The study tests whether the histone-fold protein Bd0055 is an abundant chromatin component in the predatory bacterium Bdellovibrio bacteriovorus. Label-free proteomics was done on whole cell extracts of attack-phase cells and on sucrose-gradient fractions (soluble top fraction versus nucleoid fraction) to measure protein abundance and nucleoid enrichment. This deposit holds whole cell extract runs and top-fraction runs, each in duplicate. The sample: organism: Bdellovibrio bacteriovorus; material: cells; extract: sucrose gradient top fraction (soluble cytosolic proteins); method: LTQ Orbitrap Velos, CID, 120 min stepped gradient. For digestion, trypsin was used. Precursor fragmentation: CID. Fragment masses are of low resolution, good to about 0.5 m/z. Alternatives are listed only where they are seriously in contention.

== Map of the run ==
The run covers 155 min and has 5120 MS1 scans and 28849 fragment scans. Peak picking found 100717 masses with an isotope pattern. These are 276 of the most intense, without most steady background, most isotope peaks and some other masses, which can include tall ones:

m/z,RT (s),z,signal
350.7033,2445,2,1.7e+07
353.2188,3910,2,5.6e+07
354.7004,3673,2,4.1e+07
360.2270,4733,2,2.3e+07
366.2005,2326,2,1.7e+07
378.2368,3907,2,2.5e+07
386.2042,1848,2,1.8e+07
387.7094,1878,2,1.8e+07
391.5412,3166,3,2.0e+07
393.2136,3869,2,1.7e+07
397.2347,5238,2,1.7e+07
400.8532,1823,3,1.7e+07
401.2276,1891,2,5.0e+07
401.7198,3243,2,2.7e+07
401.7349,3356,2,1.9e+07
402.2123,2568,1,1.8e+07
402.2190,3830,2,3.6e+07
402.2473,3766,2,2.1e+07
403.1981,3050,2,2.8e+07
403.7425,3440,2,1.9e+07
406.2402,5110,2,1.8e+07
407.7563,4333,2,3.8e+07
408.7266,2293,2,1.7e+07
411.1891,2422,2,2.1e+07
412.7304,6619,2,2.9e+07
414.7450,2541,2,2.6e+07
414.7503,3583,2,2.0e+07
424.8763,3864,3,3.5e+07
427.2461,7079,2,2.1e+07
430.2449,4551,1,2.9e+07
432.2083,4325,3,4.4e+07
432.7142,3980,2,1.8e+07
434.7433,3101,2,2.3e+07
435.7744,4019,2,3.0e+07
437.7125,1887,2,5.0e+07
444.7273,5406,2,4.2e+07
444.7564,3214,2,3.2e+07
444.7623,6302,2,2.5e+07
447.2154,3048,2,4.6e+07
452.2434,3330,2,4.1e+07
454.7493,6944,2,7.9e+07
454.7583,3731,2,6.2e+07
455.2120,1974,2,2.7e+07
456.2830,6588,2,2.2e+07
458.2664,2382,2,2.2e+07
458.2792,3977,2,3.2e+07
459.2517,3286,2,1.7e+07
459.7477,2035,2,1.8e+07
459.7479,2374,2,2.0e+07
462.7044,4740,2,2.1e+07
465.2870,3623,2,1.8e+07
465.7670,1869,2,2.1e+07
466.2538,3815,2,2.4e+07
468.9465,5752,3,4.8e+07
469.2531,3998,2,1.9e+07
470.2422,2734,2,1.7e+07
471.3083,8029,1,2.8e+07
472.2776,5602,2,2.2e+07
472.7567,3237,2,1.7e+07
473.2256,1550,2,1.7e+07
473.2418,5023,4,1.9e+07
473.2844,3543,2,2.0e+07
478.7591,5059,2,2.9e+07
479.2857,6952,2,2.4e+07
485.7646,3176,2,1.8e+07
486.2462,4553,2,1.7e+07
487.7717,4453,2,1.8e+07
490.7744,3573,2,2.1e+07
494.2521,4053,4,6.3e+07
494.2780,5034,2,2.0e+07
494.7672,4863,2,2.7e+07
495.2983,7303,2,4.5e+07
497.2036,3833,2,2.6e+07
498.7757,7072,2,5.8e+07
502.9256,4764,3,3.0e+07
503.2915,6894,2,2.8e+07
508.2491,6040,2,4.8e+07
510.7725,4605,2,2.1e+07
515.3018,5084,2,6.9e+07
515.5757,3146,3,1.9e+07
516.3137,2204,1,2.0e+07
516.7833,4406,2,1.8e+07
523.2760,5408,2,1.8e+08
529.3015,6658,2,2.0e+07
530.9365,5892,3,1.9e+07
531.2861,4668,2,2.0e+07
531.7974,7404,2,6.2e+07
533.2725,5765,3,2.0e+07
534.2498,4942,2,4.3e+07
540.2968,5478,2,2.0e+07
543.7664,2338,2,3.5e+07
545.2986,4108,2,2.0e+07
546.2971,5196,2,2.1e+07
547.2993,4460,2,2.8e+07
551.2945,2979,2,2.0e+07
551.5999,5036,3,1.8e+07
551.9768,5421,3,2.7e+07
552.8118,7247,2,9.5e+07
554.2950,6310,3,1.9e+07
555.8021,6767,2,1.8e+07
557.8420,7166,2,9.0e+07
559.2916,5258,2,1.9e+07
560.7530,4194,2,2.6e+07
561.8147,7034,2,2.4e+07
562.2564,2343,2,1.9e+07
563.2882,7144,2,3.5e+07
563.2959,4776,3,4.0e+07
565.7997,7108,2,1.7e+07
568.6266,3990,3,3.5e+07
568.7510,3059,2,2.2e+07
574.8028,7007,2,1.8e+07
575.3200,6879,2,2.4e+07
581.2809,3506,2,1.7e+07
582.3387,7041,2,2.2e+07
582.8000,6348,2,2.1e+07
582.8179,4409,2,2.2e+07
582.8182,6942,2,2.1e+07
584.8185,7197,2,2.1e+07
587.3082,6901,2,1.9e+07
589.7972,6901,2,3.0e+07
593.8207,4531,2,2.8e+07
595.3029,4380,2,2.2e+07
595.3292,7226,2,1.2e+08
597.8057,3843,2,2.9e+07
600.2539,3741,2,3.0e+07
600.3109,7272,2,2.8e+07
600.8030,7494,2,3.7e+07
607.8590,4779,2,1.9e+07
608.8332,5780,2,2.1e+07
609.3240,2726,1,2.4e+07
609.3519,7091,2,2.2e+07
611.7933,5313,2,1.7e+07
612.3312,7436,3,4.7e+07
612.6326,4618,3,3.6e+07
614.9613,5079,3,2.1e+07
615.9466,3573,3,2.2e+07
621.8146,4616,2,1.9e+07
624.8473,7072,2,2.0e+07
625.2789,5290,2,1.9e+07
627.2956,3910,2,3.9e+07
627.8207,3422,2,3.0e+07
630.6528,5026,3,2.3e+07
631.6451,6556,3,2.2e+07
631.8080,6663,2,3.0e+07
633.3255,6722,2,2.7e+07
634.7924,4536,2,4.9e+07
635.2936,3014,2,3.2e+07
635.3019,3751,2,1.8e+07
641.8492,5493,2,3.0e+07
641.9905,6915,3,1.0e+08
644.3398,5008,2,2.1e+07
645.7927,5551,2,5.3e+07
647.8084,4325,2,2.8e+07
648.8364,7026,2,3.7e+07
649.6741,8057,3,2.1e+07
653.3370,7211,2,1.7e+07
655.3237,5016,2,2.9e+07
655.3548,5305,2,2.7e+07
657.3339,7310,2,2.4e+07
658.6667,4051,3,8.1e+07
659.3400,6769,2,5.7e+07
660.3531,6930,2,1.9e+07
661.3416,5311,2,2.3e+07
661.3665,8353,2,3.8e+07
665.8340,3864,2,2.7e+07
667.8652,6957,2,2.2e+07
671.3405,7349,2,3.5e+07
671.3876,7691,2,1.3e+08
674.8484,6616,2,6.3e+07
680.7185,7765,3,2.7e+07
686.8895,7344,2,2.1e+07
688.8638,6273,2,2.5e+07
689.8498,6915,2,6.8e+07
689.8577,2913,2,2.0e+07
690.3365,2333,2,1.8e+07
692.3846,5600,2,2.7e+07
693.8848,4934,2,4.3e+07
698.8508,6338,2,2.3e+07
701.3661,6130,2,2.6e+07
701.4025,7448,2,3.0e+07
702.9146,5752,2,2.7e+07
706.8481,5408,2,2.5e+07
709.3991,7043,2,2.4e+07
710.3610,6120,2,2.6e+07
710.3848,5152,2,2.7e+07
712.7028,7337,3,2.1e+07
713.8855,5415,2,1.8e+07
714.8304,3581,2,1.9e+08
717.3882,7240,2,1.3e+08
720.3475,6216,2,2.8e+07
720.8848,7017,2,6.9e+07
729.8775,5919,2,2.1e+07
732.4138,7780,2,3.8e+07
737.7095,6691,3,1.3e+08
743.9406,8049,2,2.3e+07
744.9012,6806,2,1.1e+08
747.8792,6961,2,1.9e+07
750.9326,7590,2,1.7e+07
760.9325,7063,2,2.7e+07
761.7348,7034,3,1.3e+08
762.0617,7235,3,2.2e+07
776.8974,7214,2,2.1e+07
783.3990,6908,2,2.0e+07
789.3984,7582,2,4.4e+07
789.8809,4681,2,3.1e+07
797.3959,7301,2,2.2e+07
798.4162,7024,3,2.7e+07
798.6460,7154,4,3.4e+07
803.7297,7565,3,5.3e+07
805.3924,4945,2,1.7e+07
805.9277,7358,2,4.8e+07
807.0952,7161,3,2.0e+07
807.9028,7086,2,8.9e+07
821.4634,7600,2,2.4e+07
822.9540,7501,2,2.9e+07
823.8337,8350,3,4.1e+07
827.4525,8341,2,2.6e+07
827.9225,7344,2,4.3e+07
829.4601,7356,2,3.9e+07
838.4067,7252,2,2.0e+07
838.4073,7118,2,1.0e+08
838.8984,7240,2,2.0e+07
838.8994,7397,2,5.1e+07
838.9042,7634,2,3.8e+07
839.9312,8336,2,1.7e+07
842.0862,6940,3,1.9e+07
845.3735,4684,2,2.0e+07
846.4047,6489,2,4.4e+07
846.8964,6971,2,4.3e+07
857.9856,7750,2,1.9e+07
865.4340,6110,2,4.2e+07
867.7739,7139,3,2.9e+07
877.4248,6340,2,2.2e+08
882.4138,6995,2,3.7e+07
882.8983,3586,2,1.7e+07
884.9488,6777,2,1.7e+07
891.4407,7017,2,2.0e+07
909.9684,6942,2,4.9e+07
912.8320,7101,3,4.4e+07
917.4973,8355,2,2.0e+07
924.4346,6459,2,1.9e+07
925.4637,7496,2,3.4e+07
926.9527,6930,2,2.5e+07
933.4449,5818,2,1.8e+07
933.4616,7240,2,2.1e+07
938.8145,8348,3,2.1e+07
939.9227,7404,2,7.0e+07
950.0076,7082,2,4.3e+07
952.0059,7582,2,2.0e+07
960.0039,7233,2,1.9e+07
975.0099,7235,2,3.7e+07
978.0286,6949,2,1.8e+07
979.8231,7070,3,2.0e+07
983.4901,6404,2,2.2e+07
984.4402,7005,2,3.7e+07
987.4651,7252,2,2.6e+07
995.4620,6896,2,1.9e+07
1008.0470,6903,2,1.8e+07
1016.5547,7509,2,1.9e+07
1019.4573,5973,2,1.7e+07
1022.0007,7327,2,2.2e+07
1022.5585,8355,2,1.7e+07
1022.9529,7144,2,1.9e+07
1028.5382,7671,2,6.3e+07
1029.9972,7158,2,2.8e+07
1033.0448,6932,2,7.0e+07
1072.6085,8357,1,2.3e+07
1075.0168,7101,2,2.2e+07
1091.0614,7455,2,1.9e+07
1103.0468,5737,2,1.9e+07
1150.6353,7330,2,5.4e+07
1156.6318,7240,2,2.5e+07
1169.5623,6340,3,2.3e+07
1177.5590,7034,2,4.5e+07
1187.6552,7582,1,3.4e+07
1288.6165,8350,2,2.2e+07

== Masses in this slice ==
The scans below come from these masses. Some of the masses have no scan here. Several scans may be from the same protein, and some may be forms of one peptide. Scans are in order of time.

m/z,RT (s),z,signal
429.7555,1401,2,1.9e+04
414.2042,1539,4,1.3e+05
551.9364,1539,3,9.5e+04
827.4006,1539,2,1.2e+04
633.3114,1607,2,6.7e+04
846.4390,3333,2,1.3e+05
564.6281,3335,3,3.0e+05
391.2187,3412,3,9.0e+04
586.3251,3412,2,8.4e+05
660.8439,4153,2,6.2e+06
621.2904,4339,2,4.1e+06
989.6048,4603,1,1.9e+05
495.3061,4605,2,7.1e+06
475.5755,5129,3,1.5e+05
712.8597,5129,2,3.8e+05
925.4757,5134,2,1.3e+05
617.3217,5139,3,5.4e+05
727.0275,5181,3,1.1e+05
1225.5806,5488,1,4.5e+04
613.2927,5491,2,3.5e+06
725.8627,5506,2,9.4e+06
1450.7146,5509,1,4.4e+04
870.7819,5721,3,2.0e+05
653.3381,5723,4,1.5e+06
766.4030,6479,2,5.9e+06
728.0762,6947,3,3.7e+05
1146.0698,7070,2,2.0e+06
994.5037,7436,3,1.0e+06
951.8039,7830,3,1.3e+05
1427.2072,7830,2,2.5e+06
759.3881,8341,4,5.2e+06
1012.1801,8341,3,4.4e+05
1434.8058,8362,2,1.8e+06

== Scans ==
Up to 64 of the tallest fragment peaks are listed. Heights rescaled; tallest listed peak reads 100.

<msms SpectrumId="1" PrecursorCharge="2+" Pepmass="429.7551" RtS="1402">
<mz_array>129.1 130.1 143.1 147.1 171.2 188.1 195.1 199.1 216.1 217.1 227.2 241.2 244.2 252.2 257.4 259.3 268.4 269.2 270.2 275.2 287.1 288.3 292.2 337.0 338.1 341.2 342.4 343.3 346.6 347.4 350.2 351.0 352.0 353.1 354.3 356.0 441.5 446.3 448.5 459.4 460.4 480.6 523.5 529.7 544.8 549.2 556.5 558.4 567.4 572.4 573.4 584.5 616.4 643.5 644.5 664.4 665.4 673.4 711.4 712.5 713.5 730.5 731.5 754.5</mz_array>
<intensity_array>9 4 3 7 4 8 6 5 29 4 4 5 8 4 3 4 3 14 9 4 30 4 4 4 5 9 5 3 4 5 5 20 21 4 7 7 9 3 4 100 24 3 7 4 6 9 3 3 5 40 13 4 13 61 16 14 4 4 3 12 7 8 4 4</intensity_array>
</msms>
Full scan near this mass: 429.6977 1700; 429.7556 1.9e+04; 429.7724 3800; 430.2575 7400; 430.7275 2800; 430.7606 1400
Sequence: NTAIPSKK
Conf.: 85%
Identified fragments:
m/z 129.1: y1-H2O
m/z 147.1: y1
m/z 188.1: a2
m/z 199.1: b2-NH3
m/z 216.1: b2
m/z 269.2: b3-H2O
m/z 275.2: y2
m/z 287.1: b3 or y5++
m/z 459.4: y4
m/z 460.4: y4 13C
m/z 567.4: b6-NH3
m/z 572.4: y5
m/z 573.4: y5 13C
m/z 643.5: y6
m/z 644.5: y6 13C
m/z 712.5: b7

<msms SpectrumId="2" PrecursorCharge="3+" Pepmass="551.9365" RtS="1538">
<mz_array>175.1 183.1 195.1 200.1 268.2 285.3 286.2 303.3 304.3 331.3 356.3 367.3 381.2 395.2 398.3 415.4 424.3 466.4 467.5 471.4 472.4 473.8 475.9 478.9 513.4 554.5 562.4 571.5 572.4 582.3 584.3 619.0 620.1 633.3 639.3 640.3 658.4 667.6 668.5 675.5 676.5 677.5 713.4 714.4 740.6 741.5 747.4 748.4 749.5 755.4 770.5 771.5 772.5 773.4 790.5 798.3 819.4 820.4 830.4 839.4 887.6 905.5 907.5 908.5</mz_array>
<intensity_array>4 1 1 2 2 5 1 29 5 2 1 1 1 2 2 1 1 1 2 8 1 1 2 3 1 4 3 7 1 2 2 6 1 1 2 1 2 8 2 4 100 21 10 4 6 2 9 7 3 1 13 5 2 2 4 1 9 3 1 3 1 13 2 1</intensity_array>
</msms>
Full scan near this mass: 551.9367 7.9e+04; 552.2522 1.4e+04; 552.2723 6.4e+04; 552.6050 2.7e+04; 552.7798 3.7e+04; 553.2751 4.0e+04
Sequence: RAVADAEGHAEEDKR
Conf.: 99%
Identified fragments:
m/z 175.1: y1
m/z 285.3: y2-H2O
m/z 303.3: y2
m/z 398.3: b4
m/z 471.4: y8++
m/z 554.5: b11++
m/z 571.5: y10++
m/z 584.3: b6
m/z 619.0: b12++
m/z 658.4: y5-H2O
m/z 676.5: b13++
m/z 713.4: b7
m/z 714.4: b7 13C
m/z 747.4: y6
m/z 770.5: b8
m/z 771.5: b8 13C
m/z 907.5: b9
m/z 908.5: b9 13C

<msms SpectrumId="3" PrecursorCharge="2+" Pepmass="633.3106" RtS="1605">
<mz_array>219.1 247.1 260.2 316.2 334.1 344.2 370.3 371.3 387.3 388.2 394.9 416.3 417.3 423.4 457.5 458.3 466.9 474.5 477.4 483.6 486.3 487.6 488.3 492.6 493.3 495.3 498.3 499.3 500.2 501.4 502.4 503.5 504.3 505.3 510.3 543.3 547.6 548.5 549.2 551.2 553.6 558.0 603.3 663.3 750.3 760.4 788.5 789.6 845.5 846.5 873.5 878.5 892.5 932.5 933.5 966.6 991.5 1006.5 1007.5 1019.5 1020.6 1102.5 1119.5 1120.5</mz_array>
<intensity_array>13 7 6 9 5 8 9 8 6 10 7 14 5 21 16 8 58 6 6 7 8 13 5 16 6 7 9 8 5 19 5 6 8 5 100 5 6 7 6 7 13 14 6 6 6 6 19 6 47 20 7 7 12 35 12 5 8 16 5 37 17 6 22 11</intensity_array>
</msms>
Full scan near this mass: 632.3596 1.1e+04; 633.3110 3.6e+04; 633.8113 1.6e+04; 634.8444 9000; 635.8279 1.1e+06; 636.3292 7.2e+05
Sequence: DMSSGK[Carbamidomethyl]SQQIK
Conf.: 90%
Identified fragments:
m/z 219.1: a2
m/z 247.1: b2
m/z 260.2: y2
m/z 316.2: b3-H2O
m/z 334.1: b3
m/z 370.3: y3-H2O
m/z 388.2: y3
m/z 394.9: y6++
m/z 423.4: y7++
m/z 466.9: y8++
m/z 498.3: y4-H2O
m/z 501.4: y9-H2O++
m/z 510.3: y9++
m/z 603.3: y5
m/z 663.3: b6
m/z 750.3: b7
m/z 788.5: y6
m/z 789.6: y6 13C
m/z 845.5: y7
m/z 846.5: y7 13C
m/z 878.5: b8
m/z 932.5: y8
m/z 933.5: y8 13C
m/z 1006.5: b9
m/z 1007.5: b9 13C
m/z 1019.5: y9
m/z 1020.6: y9 13C
m/z 1102.5: b10-NH3
m/z 1119.5: b10
m/z 1120.5: b10 13C

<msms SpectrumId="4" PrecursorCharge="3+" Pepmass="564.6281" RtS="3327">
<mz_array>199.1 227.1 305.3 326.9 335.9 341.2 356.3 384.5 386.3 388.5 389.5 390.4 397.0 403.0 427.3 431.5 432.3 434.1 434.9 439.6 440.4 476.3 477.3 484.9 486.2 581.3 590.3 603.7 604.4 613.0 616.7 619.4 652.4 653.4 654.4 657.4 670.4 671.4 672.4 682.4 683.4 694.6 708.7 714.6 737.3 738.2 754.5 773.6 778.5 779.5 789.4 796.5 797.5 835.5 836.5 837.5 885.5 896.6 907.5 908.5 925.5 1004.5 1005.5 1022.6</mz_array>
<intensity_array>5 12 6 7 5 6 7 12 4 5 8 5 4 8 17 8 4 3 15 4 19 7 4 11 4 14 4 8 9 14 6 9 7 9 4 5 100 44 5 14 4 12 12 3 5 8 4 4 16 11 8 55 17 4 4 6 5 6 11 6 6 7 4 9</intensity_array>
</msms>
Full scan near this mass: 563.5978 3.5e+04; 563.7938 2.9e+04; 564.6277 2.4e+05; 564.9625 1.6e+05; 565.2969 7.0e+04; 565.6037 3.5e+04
Sequence: RQAVTNPENTIYSAK
Conf.: 99%
Identified fragments:
m/z 305.3: y3
m/z 356.3: b3
m/z 384.5: b7++
m/z 427.3: a4
m/z 581.3: y5
m/z 613.0: b11++
m/z 619.4: y11++
m/z 652.4: b6-H2O
m/z 653.4: b6-NH3
m/z 654.4: b6-NH3 13C
m/z 670.4: b6
m/z 671.4: b6 13C
m/z 682.4: y6
m/z 683.4: y6 13C
m/z 694.6: b12++
m/z 773.6: b14++
m/z 778.5: y7-H2O
m/z 779.5: y7-H2O 13C
m/z 796.5: y7
m/z 797.5: y7 13C
m/z 896.6: b8
m/z 907.5: y8-H2O
m/z 908.5: y8-H2O 13C
m/z 925.5: y8
m/z 1004.5: y9-H2O
m/z 1005.5: y9-H2O 13C
m/z 1022.6: y9

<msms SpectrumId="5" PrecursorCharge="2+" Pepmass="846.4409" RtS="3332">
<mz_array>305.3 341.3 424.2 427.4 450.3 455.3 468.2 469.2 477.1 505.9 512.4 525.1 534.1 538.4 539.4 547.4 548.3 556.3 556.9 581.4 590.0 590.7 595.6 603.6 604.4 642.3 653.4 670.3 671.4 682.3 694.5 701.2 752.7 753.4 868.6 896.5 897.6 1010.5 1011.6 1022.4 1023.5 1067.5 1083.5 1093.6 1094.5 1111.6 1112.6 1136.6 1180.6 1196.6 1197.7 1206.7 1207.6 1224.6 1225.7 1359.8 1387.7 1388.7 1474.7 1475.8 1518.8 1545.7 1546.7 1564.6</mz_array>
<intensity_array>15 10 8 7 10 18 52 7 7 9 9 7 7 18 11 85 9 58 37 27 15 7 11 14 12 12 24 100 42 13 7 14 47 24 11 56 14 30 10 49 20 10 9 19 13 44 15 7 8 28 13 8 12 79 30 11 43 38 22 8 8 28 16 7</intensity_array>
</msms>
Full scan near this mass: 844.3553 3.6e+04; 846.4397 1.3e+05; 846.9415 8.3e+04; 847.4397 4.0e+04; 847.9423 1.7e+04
The same neutral mass as scan 4, in a different charge state and at about the same time. The peaks in common include scan 4's b6, b8, b12++, y3, y5, y6 and y9.
Sequence: RQAVTNPENTIYSAK
Conf.: 99%
Identified fragments:
m/z 305.3: y3
m/z 427.4: a4
m/z 450.3: y4-H2O
m/z 455.3: b4
m/z 468.2: y4
m/z 469.2: y4 13C
m/z 505.9: b9++
m/z 538.4: b5-H2O
m/z 556.3: b5
m/z 581.4: y5
m/z 642.3: a6
m/z 653.4: b6-NH3
m/z 670.3: b6
m/z 671.4: b6 13C
m/z 682.3: y6
m/z 694.5: b12++
m/z 896.5: b8
m/z 897.6: b8 13C
m/z 1010.5: b9
m/z 1011.6: b9 13C
m/z 1022.4: y9
m/z 1023.5: y9 13C
m/z 1083.5: a10
m/z 1093.6: b10-H2O
m/z 1111.6: b10
m/z 1112.6: b10 13C
m/z 1136.6: y10
m/z 1196.6: a11
m/z 1206.7: b11-H2O
m/z 1207.6: b11-NH3
m/z 1224.6: b11
m/z 1225.7: b11 13C
m/z 1387.7: b12
m/z 1388.7: b12 13C
m/z 1474.7: b13
m/z 1475.8: b13 13C
m/z 1518.8: y14-NH3
m/z 1545.7: b14
m/z 1546.7: b14 13C

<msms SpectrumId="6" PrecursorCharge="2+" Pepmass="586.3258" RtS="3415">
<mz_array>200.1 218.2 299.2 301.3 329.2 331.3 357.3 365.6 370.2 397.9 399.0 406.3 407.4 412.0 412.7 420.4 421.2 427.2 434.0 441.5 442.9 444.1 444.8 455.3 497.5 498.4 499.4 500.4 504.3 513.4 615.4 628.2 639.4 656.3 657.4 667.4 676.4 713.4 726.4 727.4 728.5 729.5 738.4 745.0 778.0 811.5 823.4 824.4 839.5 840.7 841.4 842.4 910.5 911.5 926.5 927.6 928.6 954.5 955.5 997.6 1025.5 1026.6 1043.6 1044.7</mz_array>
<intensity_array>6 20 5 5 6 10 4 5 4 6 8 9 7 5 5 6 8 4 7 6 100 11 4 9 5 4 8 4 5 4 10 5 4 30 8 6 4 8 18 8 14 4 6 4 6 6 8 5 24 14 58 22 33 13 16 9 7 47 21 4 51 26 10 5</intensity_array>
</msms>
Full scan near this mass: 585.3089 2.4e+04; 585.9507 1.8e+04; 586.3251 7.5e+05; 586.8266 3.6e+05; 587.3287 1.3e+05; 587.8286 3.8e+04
Sequence: DGDRLVGQIAK
Conf.: 98%
Identified fragments:
m/z 200.1: y2-H2O
m/z 218.2: y2
m/z 331.3: y3
m/z 427.2: b4-NH3
m/z 442.9: y8++
m/z 499.4: y5-NH3
m/z 615.4: y6
m/z 639.4: b6-NH3
m/z 656.3: b6
m/z 657.4: b6 13C
m/z 713.4: b7
m/z 728.5: y7
m/z 729.5: y7 13C
m/z 823.4: b8-H2O
m/z 841.4: b8
m/z 842.4: b8 13C
m/z 926.5: a9
m/z 954.5: b9
m/z 955.5: b9 13C
m/z 1025.5: b10
m/z 1026.6: b10 13C

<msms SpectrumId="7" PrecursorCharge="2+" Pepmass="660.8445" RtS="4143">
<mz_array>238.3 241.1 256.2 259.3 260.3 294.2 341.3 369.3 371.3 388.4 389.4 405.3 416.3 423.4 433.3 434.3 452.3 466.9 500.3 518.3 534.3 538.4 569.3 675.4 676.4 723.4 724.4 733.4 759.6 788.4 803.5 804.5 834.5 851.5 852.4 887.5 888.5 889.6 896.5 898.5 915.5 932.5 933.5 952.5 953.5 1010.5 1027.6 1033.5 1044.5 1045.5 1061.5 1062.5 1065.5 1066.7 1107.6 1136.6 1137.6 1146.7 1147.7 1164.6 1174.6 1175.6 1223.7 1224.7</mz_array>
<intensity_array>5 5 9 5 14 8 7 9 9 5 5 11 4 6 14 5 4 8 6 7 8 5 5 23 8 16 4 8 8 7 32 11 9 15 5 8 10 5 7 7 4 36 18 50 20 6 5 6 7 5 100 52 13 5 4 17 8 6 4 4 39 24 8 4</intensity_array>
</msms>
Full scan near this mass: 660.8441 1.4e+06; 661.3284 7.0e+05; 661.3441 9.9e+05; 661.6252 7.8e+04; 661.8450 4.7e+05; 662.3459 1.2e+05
Sequence: RFEEIQEEIK
Conf.: 99%
Identified fragments:
m/z 260.3: y2
m/z 371.3: y3-H2O or y6-H2O++
m/z 389.4: y3
m/z 405.3: a3
m/z 416.3: b3-NH3
m/z 433.3: b3
m/z 434.3: b3 13C
m/z 518.3: y4
m/z 534.3: a4
m/z 675.4: b5
m/z 676.4: b5 13C
m/z 759.6: y6
m/z 803.5: b6
m/z 804.5: b6 13C
m/z 888.5: y7
m/z 889.6: y7 13C
m/z 915.5: b7-NH3
m/z 932.5: b7
m/z 933.5: b7 13C
m/z 1033.5: a8
m/z 1044.5: b8-NH3
m/z 1045.5: b8-NH3 13C
m/z 1061.5: b8
m/z 1062.5: b8 13C
m/z 1164.6: y9
m/z 1174.6: b9
m/z 1175.6: b9 13C

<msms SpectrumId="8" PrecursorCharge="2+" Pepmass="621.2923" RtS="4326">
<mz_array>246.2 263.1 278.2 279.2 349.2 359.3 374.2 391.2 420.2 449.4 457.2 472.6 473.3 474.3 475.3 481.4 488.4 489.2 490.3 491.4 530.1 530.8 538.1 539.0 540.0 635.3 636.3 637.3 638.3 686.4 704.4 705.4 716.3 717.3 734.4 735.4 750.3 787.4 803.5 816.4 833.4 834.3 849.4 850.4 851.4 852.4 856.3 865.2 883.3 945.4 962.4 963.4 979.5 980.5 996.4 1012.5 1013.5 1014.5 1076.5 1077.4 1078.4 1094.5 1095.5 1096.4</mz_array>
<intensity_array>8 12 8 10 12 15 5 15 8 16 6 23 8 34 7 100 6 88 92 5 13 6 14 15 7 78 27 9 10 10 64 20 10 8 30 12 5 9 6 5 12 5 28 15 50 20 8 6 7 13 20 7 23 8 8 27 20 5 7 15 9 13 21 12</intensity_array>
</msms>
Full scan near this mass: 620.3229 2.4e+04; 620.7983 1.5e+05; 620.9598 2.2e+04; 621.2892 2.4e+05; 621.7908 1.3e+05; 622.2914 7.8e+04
Sequence: FDQM[Oxidation]TEDLVK
Conf.: 99%
Identified fragments:
m/z 246.2: y2
m/z 263.1: b2
m/z 359.3: y3
m/z 374.2: b3-NH3
m/z 391.2: b3
m/z 457.2: y4-NH3
m/z 474.3: y4
m/z 475.3: y4 13C
m/z 481.4: y8-H2O++
m/z 490.3: y8++
m/z 538.1: b4
m/z 686.4: y6-H2O
m/z 704.4: y6
m/z 705.4: y6 13C
m/z 750.3: b6-H2O
m/z 833.4: y7-H2O
m/z 851.4: y7
m/z 852.4: y7 13C
m/z 865.2: b7-H2O
m/z 883.3: b7
m/z 962.4: y8-NH3
m/z 963.4: y8-NH3 13C
m/z 979.5: y8
m/z 980.5: y8 13C
m/z 996.4: b8
m/z 1076.5: y9-H2O
m/z 1077.4: b9-H2O or y9-NH3
m/z 1094.5: y9
m/z 1095.5: b9
m/z 1096.4: b9 13C

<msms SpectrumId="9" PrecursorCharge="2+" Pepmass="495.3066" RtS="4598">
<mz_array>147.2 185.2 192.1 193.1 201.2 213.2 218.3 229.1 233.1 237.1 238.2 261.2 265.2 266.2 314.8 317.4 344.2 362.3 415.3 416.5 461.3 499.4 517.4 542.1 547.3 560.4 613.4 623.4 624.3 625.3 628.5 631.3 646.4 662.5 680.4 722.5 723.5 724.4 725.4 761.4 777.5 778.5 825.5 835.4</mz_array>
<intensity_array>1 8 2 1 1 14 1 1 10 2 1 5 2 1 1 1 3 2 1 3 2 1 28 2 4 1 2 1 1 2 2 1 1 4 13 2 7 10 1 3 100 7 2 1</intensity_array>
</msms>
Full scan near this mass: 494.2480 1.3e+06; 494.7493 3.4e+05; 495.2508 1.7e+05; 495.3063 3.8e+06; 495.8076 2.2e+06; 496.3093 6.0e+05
Sequence: LVPYTVVAK
Conf.: 99%
Identified fragments:
m/z 185.2: a2
m/z 213.2: b2
m/z 416.5: y4
m/z 517.4: y5
m/z 662.5: y6-H2O
m/z 680.4: y6
m/z 777.5: y7
m/z 778.5: y7 13C
m/z 825.5: b8-H2O

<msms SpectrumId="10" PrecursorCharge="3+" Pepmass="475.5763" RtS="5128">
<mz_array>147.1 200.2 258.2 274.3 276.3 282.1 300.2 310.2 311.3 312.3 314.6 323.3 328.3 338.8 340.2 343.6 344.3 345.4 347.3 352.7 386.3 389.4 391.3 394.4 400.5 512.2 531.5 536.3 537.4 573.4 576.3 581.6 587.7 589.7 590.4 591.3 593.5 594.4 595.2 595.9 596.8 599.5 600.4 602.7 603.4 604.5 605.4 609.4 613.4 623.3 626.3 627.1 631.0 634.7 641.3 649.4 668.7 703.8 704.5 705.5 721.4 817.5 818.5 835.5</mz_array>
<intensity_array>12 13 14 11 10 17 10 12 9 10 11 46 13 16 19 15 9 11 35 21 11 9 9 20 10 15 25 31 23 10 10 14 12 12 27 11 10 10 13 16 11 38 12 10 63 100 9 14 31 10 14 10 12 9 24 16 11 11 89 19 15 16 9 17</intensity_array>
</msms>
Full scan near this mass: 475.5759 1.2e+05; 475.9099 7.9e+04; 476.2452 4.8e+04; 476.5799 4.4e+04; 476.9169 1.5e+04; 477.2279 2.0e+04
Sequence: AKFDQMTEDLVK
Conf.: 95%
Identified fragments:
m/z 147.1: y1
m/z 200.2: b2
m/z 347.3: b3
m/z 573.4: b5-NH3
m/z 590.4: b5 or b10++
m/z 603.4: y5
m/z 604.5: y10-H2O++
m/z 613.4: y10++
m/z 704.5: y6
m/z 705.5: y6 13C
m/z 721.4: b6
m/z 835.5: y7

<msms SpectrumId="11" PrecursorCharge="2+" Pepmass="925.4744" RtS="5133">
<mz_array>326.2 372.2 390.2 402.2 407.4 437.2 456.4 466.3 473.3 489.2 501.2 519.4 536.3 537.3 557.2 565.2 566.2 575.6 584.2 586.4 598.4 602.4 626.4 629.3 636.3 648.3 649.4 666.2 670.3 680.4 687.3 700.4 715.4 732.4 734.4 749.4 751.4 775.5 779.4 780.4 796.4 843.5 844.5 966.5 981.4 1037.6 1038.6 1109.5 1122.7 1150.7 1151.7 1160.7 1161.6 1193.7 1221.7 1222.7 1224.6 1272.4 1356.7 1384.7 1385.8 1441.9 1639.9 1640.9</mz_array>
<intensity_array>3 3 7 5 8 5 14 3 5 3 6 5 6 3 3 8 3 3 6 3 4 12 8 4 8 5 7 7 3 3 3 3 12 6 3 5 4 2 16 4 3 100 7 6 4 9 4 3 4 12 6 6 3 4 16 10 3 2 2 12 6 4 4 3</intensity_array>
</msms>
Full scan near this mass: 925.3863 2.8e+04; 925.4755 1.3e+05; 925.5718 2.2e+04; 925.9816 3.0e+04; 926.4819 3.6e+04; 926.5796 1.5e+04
Sequence: RIINEPTAAALAYGM[Oxidation]DK
Conf.: 99%
Identified fragments:
m/z 466.3: y4
m/z 598.4: a5
m/z 602.4: b12-H2O++
m/z 626.4: b5
m/z 629.3: y5
m/z 700.4: y6
m/z 734.4: y14++
m/z 843.5: b16-H2O++
m/z 966.5: b9
m/z 1037.6: b10
m/z 1038.6: b10 13C
m/z 1109.5: y11-H2O
m/z 1122.7: a11
m/z 1150.7: b11
m/z 1151.7: b11 13C
m/z 1193.7: a12
m/z 1221.7: b12
m/z 1222.7: b12 13C
m/z 1224.6: y12
m/z 1384.7: b13
m/z 1385.8: b13 13C
m/z 1441.9: b14

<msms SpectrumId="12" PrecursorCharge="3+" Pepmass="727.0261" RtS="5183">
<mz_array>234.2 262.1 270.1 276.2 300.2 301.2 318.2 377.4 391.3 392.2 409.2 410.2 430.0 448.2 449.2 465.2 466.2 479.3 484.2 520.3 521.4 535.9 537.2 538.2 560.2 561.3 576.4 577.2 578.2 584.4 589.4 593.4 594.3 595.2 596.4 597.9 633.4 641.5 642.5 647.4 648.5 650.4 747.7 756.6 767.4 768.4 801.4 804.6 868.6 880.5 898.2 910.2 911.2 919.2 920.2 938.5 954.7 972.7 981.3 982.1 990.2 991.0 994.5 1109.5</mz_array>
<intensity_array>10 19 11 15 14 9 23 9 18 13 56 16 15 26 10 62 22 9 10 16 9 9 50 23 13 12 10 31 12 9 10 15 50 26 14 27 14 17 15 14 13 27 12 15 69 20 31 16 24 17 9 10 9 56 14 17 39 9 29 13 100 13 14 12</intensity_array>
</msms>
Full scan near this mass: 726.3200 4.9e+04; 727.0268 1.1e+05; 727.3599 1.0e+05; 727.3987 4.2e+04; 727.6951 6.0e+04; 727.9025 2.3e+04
Sequence: AEAATQRNN[Deamidated]LDNLVYQTEK
Conf.: 50%
Close rivals: AEAATQRN[Deamidated]NLDNLVYQTEK (prob. 45%)
Identified fragments for the first candidate:
m/z 276.2: y2
m/z 377.4: y3
m/z 479.3: b9++
m/z 535.9: b10++
m/z 593.4: b11++
m/z 641.5: b12-H2O++
m/z 756.6: b14++
m/z 767.4: y6
m/z 768.4: y6 13C
m/z 804.6: y13++
m/z 868.6: y14++
m/z 880.5: y7
m/z 919.2: y15++
m/z 954.7: y16++
m/z 990.2: y17++
m/z 994.5: y8
m/z 1109.5: y9

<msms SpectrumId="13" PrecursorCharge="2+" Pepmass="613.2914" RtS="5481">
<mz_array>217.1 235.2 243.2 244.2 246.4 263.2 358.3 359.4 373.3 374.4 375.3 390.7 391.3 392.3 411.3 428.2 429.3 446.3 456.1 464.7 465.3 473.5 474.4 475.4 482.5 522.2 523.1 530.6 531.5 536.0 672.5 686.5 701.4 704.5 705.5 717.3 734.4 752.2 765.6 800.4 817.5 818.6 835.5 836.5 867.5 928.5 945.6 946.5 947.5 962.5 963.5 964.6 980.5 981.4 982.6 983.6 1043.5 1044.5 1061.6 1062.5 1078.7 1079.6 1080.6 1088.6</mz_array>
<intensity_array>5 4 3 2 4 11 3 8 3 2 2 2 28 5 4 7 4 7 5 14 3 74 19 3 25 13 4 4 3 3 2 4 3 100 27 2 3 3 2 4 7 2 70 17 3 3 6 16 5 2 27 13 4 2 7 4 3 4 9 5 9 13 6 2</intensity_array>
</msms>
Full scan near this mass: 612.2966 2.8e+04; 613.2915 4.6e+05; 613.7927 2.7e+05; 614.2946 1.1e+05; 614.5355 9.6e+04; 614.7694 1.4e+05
Relative to scan 8, the neutral mass is about 16.00 Da lighter. Recurring here: that scan's b2, b3, y2, y3, y4 and y6. Moved by the same mass: that scan's b4 to 522.2, b7 to 867.5, b8 to 980.5, b9 to 1079.6, y7 to 835.5.
Sequence: FDQMTEDLVK
Conf.: 99%
Identified fragments:
m/z 235.2: a2
m/z 246.4: y2
m/z 263.2: b2
m/z 359.4: y3
m/z 373.3: b3-H2O
m/z 391.3: b3
m/z 392.3: b3 13C
m/z 473.5: y8-H2O++
m/z 474.4: y4
m/z 475.4: y4 13C
m/z 482.5: y8++
m/z 522.2: b4
m/z 523.1: b4 13C
m/z 686.5: y6-H2O
m/z 704.5: y6
m/z 705.5: y6 13C
m/z 734.4: b6-H2O
m/z 817.5: y7-H2O
m/z 835.5: y7
m/z 836.5: y7 13C
m/z 867.5: b7
m/z 945.6: y8-H2O
m/z 946.5: y8-NH3
m/z 947.5: y8-NH3 13C
m/z 962.5: b8-H2O
m/z 963.5: y8
m/z 964.6: y8 13C
m/z 980.5: b8
m/z 981.4: b8 13C
m/z 1061.6: b9-H2O or y9-NH3
m/z 1078.7: y9
m/z 1079.6: b9
m/z 1080.6: b9 13C

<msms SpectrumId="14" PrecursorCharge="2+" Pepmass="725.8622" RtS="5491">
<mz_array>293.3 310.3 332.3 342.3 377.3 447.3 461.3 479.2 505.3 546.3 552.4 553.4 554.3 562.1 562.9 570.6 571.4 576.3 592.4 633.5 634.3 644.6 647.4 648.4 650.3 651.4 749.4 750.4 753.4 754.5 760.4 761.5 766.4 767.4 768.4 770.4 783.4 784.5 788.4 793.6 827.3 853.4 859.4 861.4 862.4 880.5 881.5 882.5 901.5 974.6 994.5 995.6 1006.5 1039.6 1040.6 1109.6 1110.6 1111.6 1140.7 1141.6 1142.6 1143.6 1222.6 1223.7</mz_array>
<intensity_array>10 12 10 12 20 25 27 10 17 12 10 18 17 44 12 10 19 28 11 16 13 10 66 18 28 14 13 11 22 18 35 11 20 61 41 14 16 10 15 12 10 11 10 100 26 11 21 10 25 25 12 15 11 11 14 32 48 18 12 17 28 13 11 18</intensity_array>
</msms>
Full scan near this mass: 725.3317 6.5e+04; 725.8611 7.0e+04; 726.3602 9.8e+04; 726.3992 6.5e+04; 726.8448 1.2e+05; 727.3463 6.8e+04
Sequence: NNLDNLVYQTEK
Conf.: 99%
Identified fragments:
m/z 342.3: b3
m/z 377.3: y3
m/z 505.3: y4
m/z 553.4: b5-H2O
m/z 571.4: b5
m/z 650.3: y5-H2O
m/z 651.4: y5-H2O 13C
m/z 766.4: b7-NH3
m/z 767.4: y6
m/z 783.4: b7
m/z 784.5: b7 13C
m/z 880.5: y7
m/z 994.5: y8
m/z 1109.6: y9
m/z 1222.6: y10

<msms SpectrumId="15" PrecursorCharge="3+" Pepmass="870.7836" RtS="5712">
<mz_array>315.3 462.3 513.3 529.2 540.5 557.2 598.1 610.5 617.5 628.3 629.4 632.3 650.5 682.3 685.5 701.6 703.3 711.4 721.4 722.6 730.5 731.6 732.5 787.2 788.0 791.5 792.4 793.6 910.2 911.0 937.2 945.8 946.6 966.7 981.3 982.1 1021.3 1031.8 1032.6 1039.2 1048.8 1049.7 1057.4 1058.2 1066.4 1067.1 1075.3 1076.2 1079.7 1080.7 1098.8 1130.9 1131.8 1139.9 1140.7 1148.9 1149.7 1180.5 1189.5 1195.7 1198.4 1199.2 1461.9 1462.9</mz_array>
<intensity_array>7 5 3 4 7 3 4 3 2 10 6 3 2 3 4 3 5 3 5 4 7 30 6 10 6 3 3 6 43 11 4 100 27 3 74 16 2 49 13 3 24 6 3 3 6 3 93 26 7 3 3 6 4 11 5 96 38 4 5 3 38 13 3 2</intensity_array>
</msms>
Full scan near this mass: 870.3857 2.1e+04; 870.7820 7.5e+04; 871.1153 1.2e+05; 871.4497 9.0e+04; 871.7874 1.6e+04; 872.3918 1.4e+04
Sequence: SQVFSTAADNQPAVDIHVLQGERK
Conf.: 99%
Identified fragments:
m/z 315.3: b3
m/z 462.3: b4
m/z 540.5: y9++
m/z 598.1: y10++
m/z 617.5: y5
m/z 632.3: b6-H2O
m/z 721.4: b7
m/z 730.5: y6
m/z 731.6: y13++
m/z 792.4: b8
m/z 910.2: y16++
m/z 945.8: y17++
m/z 966.7: y8
m/z 981.3: y18++
m/z 1031.8: y19++
m/z 1075.3: y20++
m/z 1079.7: y9
m/z 1080.7: y9 13C
m/z 1139.9: y21-H2O++
m/z 1148.9: y21++
m/z 1198.4: y22++
m/z 1461.9: y13
m/z 1462.9: y13 13C

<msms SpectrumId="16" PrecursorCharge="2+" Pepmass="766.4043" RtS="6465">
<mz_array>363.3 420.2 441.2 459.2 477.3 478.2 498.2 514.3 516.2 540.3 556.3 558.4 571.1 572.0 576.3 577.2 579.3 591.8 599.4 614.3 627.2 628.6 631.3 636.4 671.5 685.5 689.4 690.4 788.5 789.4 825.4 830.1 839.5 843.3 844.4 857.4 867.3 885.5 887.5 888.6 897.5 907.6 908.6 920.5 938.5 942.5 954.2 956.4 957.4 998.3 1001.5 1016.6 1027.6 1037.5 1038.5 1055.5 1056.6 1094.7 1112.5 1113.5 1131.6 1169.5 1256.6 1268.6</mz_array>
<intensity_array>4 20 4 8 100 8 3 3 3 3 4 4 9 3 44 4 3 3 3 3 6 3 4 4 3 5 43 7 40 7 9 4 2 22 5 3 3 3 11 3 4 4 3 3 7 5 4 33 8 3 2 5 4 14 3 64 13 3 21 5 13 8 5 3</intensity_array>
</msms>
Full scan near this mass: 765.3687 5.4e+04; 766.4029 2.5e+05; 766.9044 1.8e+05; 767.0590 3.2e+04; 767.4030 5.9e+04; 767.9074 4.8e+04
Sequence: ASEIDEVVLVGGSTR
Conf.: 99%
Identified fragments:
m/z 363.3: y3
m/z 420.2: y4
m/z 459.2: y5-H2O
m/z 477.3: y5
m/z 478.2: y5 13C
m/z 498.2: b5-H2O
m/z 516.2: b5
m/z 558.4: y6-H2O
m/z 576.3: y6
m/z 577.2: y6 13C
m/z 627.2: b6-H2O
m/z 671.5: y7-H2O
m/z 689.4: y7
m/z 690.4: y7 13C
m/z 788.5: y8
m/z 789.4: y8 13C
m/z 825.4: b8-H2O
m/z 843.3: b8
m/z 844.4: b8 13C
m/z 887.5: y9
m/z 888.6: y9 13C
m/z 938.5: b9-H2O
m/z 956.4: b9
m/z 957.4: b9 13C
m/z 1016.6: y10
m/z 1037.5: b10-H2O
m/z 1038.5: b10-H2O 13C
m/z 1055.5: b10
m/z 1056.6: b10 13C
m/z 1112.5: b11
m/z 1131.6: y11
m/z 1256.6: b13

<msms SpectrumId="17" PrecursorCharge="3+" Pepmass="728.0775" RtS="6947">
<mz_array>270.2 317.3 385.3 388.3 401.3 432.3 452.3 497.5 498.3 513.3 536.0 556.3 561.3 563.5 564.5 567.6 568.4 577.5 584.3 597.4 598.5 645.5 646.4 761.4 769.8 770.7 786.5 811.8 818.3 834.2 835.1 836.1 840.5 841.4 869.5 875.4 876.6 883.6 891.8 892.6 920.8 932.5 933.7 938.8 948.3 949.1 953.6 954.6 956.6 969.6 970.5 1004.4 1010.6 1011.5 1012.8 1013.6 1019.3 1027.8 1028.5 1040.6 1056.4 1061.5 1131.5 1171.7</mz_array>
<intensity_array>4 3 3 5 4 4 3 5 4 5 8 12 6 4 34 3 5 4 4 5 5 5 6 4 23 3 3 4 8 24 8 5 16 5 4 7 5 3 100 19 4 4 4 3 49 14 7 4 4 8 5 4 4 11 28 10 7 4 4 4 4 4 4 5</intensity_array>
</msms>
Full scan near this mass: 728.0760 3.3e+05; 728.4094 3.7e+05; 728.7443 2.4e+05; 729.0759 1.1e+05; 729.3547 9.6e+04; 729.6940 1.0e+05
Sequence: ASEIDEVVLVGGSTRIPAIQK
Conf.: 99%
Identified fragments:
m/z 388.3: y3
m/z 401.3: b4
m/z 536.0: y10++
m/z 556.3: y5
m/z 564.5: y11++
m/z 769.8: y15++
m/z 834.2: y16++
m/z 891.8: y17++
m/z 948.3: y18++
m/z 956.6: b9
m/z 1012.8: y19++

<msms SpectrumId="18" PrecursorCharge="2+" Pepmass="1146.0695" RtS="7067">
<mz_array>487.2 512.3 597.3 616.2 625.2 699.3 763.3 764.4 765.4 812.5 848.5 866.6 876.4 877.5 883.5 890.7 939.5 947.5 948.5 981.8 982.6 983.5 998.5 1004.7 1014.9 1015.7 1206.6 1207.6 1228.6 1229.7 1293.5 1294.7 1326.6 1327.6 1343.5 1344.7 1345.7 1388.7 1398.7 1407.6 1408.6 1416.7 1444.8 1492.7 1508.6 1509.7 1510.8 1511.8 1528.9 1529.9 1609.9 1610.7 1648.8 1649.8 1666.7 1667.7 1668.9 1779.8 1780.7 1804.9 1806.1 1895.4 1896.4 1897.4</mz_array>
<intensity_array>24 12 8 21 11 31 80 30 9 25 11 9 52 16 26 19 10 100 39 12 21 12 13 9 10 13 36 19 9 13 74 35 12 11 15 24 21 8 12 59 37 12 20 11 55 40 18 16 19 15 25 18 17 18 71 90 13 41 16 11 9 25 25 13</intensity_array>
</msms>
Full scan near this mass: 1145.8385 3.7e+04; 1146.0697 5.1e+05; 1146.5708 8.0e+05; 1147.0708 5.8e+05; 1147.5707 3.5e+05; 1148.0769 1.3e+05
Sequence: IIGIDLGTTNSC[Carbamidomethyl]VAIM[Oxidation]EGGEPK
Conf.: 99%
Identified fragments:
m/z 487.2: y5
m/z 512.3: b5
m/z 597.3: a6
m/z 616.2: y6
m/z 763.3: y7
m/z 764.4: y7 13C
m/z 866.6: b9-H2O
m/z 876.4: y8
m/z 877.5: y8 13C
m/z 947.5: y9
m/z 948.5: y9 13C
m/z 998.5: b10
m/z 1004.7: y19++
m/z 1206.6: y11
m/z 1207.6: y11 13C
m/z 1228.6: b12-NH3
m/z 1293.5: y12
m/z 1294.7: y12 13C
m/z 1326.6: b13-H2O
m/z 1344.7: b13
m/z 1345.7: b13 13C
m/z 1398.7: b14-NH3
m/z 1407.6: y13
m/z 1408.6: y13 13C
m/z 1508.6: y14
m/z 1509.7: y14 13C
m/z 1528.9: b15
m/z 1529.9: b15 13C
m/z 1648.8: y16-H2O
m/z 1649.8: y16-H2O 13C
m/z 1666.7: y16
m/z 1667.7: y16 13C
m/z 1779.8: y17
m/z 1780.7: y17 13C
m/z 1804.9: b17
m/z 1806.1: b17 13C

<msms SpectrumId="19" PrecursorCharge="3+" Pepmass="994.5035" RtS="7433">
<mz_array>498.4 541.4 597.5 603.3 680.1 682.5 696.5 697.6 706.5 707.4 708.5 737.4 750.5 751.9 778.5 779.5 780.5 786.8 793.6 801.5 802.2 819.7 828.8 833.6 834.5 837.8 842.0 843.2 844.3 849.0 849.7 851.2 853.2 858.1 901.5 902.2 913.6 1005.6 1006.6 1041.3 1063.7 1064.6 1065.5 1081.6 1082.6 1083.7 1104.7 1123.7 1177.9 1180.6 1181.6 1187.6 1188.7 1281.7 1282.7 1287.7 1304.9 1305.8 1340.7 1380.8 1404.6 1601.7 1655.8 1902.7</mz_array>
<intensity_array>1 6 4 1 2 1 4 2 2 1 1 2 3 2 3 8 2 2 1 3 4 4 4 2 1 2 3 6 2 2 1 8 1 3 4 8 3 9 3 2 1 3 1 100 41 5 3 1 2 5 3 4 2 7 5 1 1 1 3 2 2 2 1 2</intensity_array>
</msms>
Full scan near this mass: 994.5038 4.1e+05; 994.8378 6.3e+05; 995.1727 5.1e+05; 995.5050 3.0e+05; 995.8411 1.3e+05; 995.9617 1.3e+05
Sequence: KVAEDYLGEPVTEAVVTVPAYFNDAQR
Conf.: 99%
Identified fragments:
m/z 541.4: y9++
m/z 706.5: b6
m/z 707.4: b6 13C
m/z 750.5: y6
m/z 751.9: b14++
m/z 819.7: b7
m/z 851.2: b16++
m/z 901.5: b17++
m/z 913.6: y7
m/z 1005.6: b9
m/z 1006.6: b9 13C
m/z 1064.6: y9-NH3
m/z 1065.5: y9-NH3 13C
m/z 1081.6: y9
m/z 1082.6: y9 13C
m/z 1180.6: y10
m/z 1181.6: y10 13C
m/z 1281.7: y11
m/z 1282.7: y11 13C
m/z 1380.8: y12
m/z 1404.6: b26++

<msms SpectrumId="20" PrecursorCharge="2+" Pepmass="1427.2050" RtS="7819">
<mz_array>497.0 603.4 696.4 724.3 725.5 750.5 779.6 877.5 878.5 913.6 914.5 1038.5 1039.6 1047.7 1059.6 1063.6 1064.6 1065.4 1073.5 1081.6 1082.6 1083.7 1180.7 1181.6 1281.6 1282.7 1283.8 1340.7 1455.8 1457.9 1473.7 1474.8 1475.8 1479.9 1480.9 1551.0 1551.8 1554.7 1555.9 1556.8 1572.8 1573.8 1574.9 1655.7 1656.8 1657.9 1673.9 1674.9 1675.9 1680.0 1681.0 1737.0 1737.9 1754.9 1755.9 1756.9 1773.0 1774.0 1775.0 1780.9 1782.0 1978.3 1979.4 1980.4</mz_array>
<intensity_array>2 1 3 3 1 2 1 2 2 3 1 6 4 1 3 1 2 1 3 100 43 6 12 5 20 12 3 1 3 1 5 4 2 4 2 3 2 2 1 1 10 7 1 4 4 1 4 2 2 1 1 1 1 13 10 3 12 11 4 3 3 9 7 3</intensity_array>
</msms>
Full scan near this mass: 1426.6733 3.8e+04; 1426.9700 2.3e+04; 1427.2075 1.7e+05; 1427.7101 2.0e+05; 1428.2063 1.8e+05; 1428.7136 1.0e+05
Compared with scan 19, the neutral mass is about 128.09 Da lighter. Recurring here: scan 19's y6, y7, y9, y10 and y11.
Sequence: VAEDYLGEPVTEAVVTVPAYFNDAQR
Conf.: 90%
Identified fragments:
m/z 603.4: y5
m/z 750.5: y6
m/z 913.6: y7
m/z 914.5: y7 13C
m/z 1064.6: y9-NH3
m/z 1065.4: y9-NH3 13C
m/z 1073.5: b10
m/z 1081.6: y9
m/z 1082.6: y9 13C
m/z 1180.7: y10
m/z 1181.6: y10 13C
m/z 1281.6: y11
m/z 1282.7: y11 13C
m/z 1455.8: b14-H2O
m/z 1473.7: b14
m/z 1474.8: b14 13C
m/z 1479.9: y13
m/z 1480.9: y13 13C
m/z 1551.0: y14
m/z 1551.8: y14 13C
m/z 1554.7: b15-H2O
m/z 1555.9: b15-H2O 13C
m/z 1572.8: b15
m/z 1573.8: b15 13C
m/z 1673.9: b16
m/z 1674.9: b16 13C
m/z 1754.9: b17-H2O
m/z 1755.9: b17-H2O 13C
m/z 1773.0: b17
m/z 1774.0: b17 13C
m/z 1780.9: y16
m/z 1782.0: y16 13C

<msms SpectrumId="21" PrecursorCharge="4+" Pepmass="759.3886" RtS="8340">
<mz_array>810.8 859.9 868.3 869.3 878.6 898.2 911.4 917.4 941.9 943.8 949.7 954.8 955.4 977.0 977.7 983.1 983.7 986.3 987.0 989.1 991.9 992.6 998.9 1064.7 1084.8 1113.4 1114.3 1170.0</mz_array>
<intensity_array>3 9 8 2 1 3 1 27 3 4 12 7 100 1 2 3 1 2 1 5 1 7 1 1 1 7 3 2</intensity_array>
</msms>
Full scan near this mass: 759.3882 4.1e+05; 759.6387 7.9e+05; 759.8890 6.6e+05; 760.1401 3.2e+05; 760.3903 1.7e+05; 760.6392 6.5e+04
Sequence: ATNGDTHLGGDNFDTVILEWLITEFKK
Conf.: 90%
Identified fragments:
m/z 810.8: y13++
m/z 859.9: y22+++ or y14-NH3++
m/z 868.3: y14++
m/z 1113.4: y19++

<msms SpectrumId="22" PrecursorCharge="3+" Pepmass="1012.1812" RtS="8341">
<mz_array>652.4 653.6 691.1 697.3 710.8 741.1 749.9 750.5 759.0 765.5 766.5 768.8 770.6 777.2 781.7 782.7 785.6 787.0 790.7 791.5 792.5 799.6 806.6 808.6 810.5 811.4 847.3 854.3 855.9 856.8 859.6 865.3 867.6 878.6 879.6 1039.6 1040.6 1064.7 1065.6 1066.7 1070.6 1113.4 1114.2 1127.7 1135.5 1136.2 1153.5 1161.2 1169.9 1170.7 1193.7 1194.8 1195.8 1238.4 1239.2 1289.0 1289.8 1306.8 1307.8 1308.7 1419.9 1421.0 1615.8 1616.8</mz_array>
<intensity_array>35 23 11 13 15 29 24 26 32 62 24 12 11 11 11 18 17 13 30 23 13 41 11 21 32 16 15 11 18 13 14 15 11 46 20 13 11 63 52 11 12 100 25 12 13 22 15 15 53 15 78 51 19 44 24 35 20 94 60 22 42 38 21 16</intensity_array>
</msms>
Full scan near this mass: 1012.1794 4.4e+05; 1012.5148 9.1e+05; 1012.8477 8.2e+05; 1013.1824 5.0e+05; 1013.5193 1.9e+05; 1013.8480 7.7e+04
Sequence: ATNGDTHLGGDNFDTVILEWLITEFKK
Conf.: 99%
Identified fragments:
m/z 652.4: y5
m/z 697.3: b7
m/z 749.9: b15-H2O++
m/z 759.0: b15++
m/z 765.5: y6
m/z 766.5: y6 13C
m/z 799.6: b16-H2O++
m/z 808.6: b16++
m/z 810.5: b8
m/z 811.4: b8 13C
m/z 855.9: b17-H2O++
m/z 865.3: b17++
m/z 867.6: b9
m/z 878.6: y7
m/z 879.6: y7 13C
m/z 1039.6: b11
m/z 1064.7: y8
m/z 1065.6: y8 13C
m/z 1113.4: y19++
m/z 1135.5: b21++ or b12-H2O
m/z 1153.5: b12
m/z 1169.9: y20++
m/z 1193.7: y9
m/z 1194.8: y9 13C
m/z 1238.4: y21++
m/z 1289.0: y22++
m/z 1306.8: y10
m/z 1307.8: y10 13C
m/z 1419.9: y11
m/z 1421.0: y11 13C
m/z 1615.8: b16
m/z 1616.8: b16 13C

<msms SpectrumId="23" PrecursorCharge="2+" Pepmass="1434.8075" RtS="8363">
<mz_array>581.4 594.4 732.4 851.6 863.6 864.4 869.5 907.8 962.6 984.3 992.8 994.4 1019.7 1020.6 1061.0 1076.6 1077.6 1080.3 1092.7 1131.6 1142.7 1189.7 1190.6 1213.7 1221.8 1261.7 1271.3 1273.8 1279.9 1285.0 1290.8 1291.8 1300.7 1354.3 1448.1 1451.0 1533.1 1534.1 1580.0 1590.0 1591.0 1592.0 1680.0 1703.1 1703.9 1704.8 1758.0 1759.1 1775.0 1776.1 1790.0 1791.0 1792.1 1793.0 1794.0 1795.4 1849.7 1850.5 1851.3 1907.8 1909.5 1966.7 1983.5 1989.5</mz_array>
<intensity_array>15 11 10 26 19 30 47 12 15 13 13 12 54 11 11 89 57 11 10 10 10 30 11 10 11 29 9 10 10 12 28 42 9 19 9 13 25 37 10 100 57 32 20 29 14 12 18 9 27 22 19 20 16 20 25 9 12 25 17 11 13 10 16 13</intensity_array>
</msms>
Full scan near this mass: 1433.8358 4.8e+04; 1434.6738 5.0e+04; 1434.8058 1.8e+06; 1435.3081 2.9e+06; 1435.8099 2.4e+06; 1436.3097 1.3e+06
Sequence: DVLLLDVTPLSLGIETLGGVMTTLIER
Conf.: 99%
Identified fragments:
m/z 732.4: y6
m/z 851.6: b8-H2O
m/z 863.6: y7
m/z 869.5: b8
m/z 962.6: y8
m/z 1019.7: y9
m/z 1020.6: y9 13C
m/z 1076.6: y10
m/z 1077.6: y10 13C
m/z 1189.7: y11
m/z 1190.6: y11 13C
m/z 1261.7: b12-H2O
m/z 1271.3: y24++
m/z 1273.8: y12-NH3
m/z 1279.9: b12
m/z 1290.8: y12
m/z 1533.1: y14
m/z 1590.0: y15
m/z 1591.0: y15 13C
m/z 1680.0: b16
m/z 1703.1: y16
m/z 1775.0: b17-H2O
m/z 1776.1: b17-H2O 13C
m/z 1790.0: y17
m/z 1791.0: y17 13C
m/z 1793.0: b17
m/z 1794.0: b17 13C

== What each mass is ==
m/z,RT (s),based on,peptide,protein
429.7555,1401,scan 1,NTAIPSKK,dnaK
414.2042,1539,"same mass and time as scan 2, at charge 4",RAVADAEGHAEEDKR,dnaK
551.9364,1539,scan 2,RAVADAEGHAEEDKR,dnaK
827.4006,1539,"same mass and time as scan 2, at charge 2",RAVADAEGHAEEDKR,dnaK
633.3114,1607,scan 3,DMSSGK[Carbamidomethyl]SQQIK,dnaK
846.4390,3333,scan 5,RQAVTNPENTIYSAK,dnaK
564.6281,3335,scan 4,RQAVTNPENTIYSAK,dnaK
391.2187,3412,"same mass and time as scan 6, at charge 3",DGDRLVGQIAK,dnaK
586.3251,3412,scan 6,DGDRLVGQIAK,dnaK
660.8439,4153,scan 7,RFEEIQEEIK,dnaK
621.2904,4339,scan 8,FDQM[Oxidation]TEDLVK,dnaK
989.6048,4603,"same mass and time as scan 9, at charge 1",LVPYTVVAK,dnaK
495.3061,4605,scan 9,LVPYTVVAK,dnaK
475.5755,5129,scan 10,AKFDQMTEDLVK,dnaK
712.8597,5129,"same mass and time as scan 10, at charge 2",AKFDQMTEDLVK,dnaK
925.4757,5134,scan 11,RIINEPTAAALAYGM[Oxidation]DK,dnaK
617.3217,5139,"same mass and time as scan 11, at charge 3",RIINEPTAAALAYGM[Oxidation]DK,dnaK
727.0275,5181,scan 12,AEAATQRNN[Deamidated]LDNLVYQTEK (site uncertain),dnaK
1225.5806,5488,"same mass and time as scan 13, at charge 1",FDQMTEDLVK,dnaK
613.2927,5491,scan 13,FDQMTEDLVK,dnaK
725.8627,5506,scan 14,NNLDNLVYQTEK,dnaK
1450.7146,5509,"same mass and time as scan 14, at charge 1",NNLDNLVYQTEK,dnaK
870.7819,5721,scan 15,SQVFSTAADNQPAVDIHVLQGERK,dnaK
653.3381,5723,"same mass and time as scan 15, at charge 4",SQVFSTAADNQPAVDIHVLQGERK,dnaK
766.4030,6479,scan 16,ASEIDEVVLVGGSTR,dnaK
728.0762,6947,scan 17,ASEIDEVVLVGGSTRIPAIQK,dnaK
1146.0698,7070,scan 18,IIGIDLGTTNSC[Carbamidomethyl]VAIM[Oxidation]EGGEPK,dnaK
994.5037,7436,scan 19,KVAEDYLGEPVTEAVVTVPAYFNDAQR,dnaK
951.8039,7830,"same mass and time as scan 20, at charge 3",VAEDYLGEPVTEAVVTVPAYFNDAQR,dnaK
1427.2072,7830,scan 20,VAEDYLGEPVTEAVVTVPAYFNDAQR,dnaK
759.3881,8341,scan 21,ATNGDTHLGGDNFDTVILEWLITEFKK,dnaK
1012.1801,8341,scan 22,ATNGDTHLGGDNFDTVILEWLITEFKK,dnaK
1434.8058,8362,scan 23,DVLLLDVTPLSLGIETLGGVMTTLIER,dnaK

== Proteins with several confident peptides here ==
- Scans 1, 2, 3, 4, 5, 6, 7, 8, 9, 10, 11, 12, 13, 14, 15, 16, 17, 18, 19, 20, 21, 22 and 23: 20 peptides of Chaperone protein DnaK (dnaK, Q6MNF8). These scans cover residues 4-25, 45-70, 76-94, 122-148, 164-180, 212-238, 295-306, 323-343, 380-438, 482-492, 506-520 and 522-540 of its 637 residues.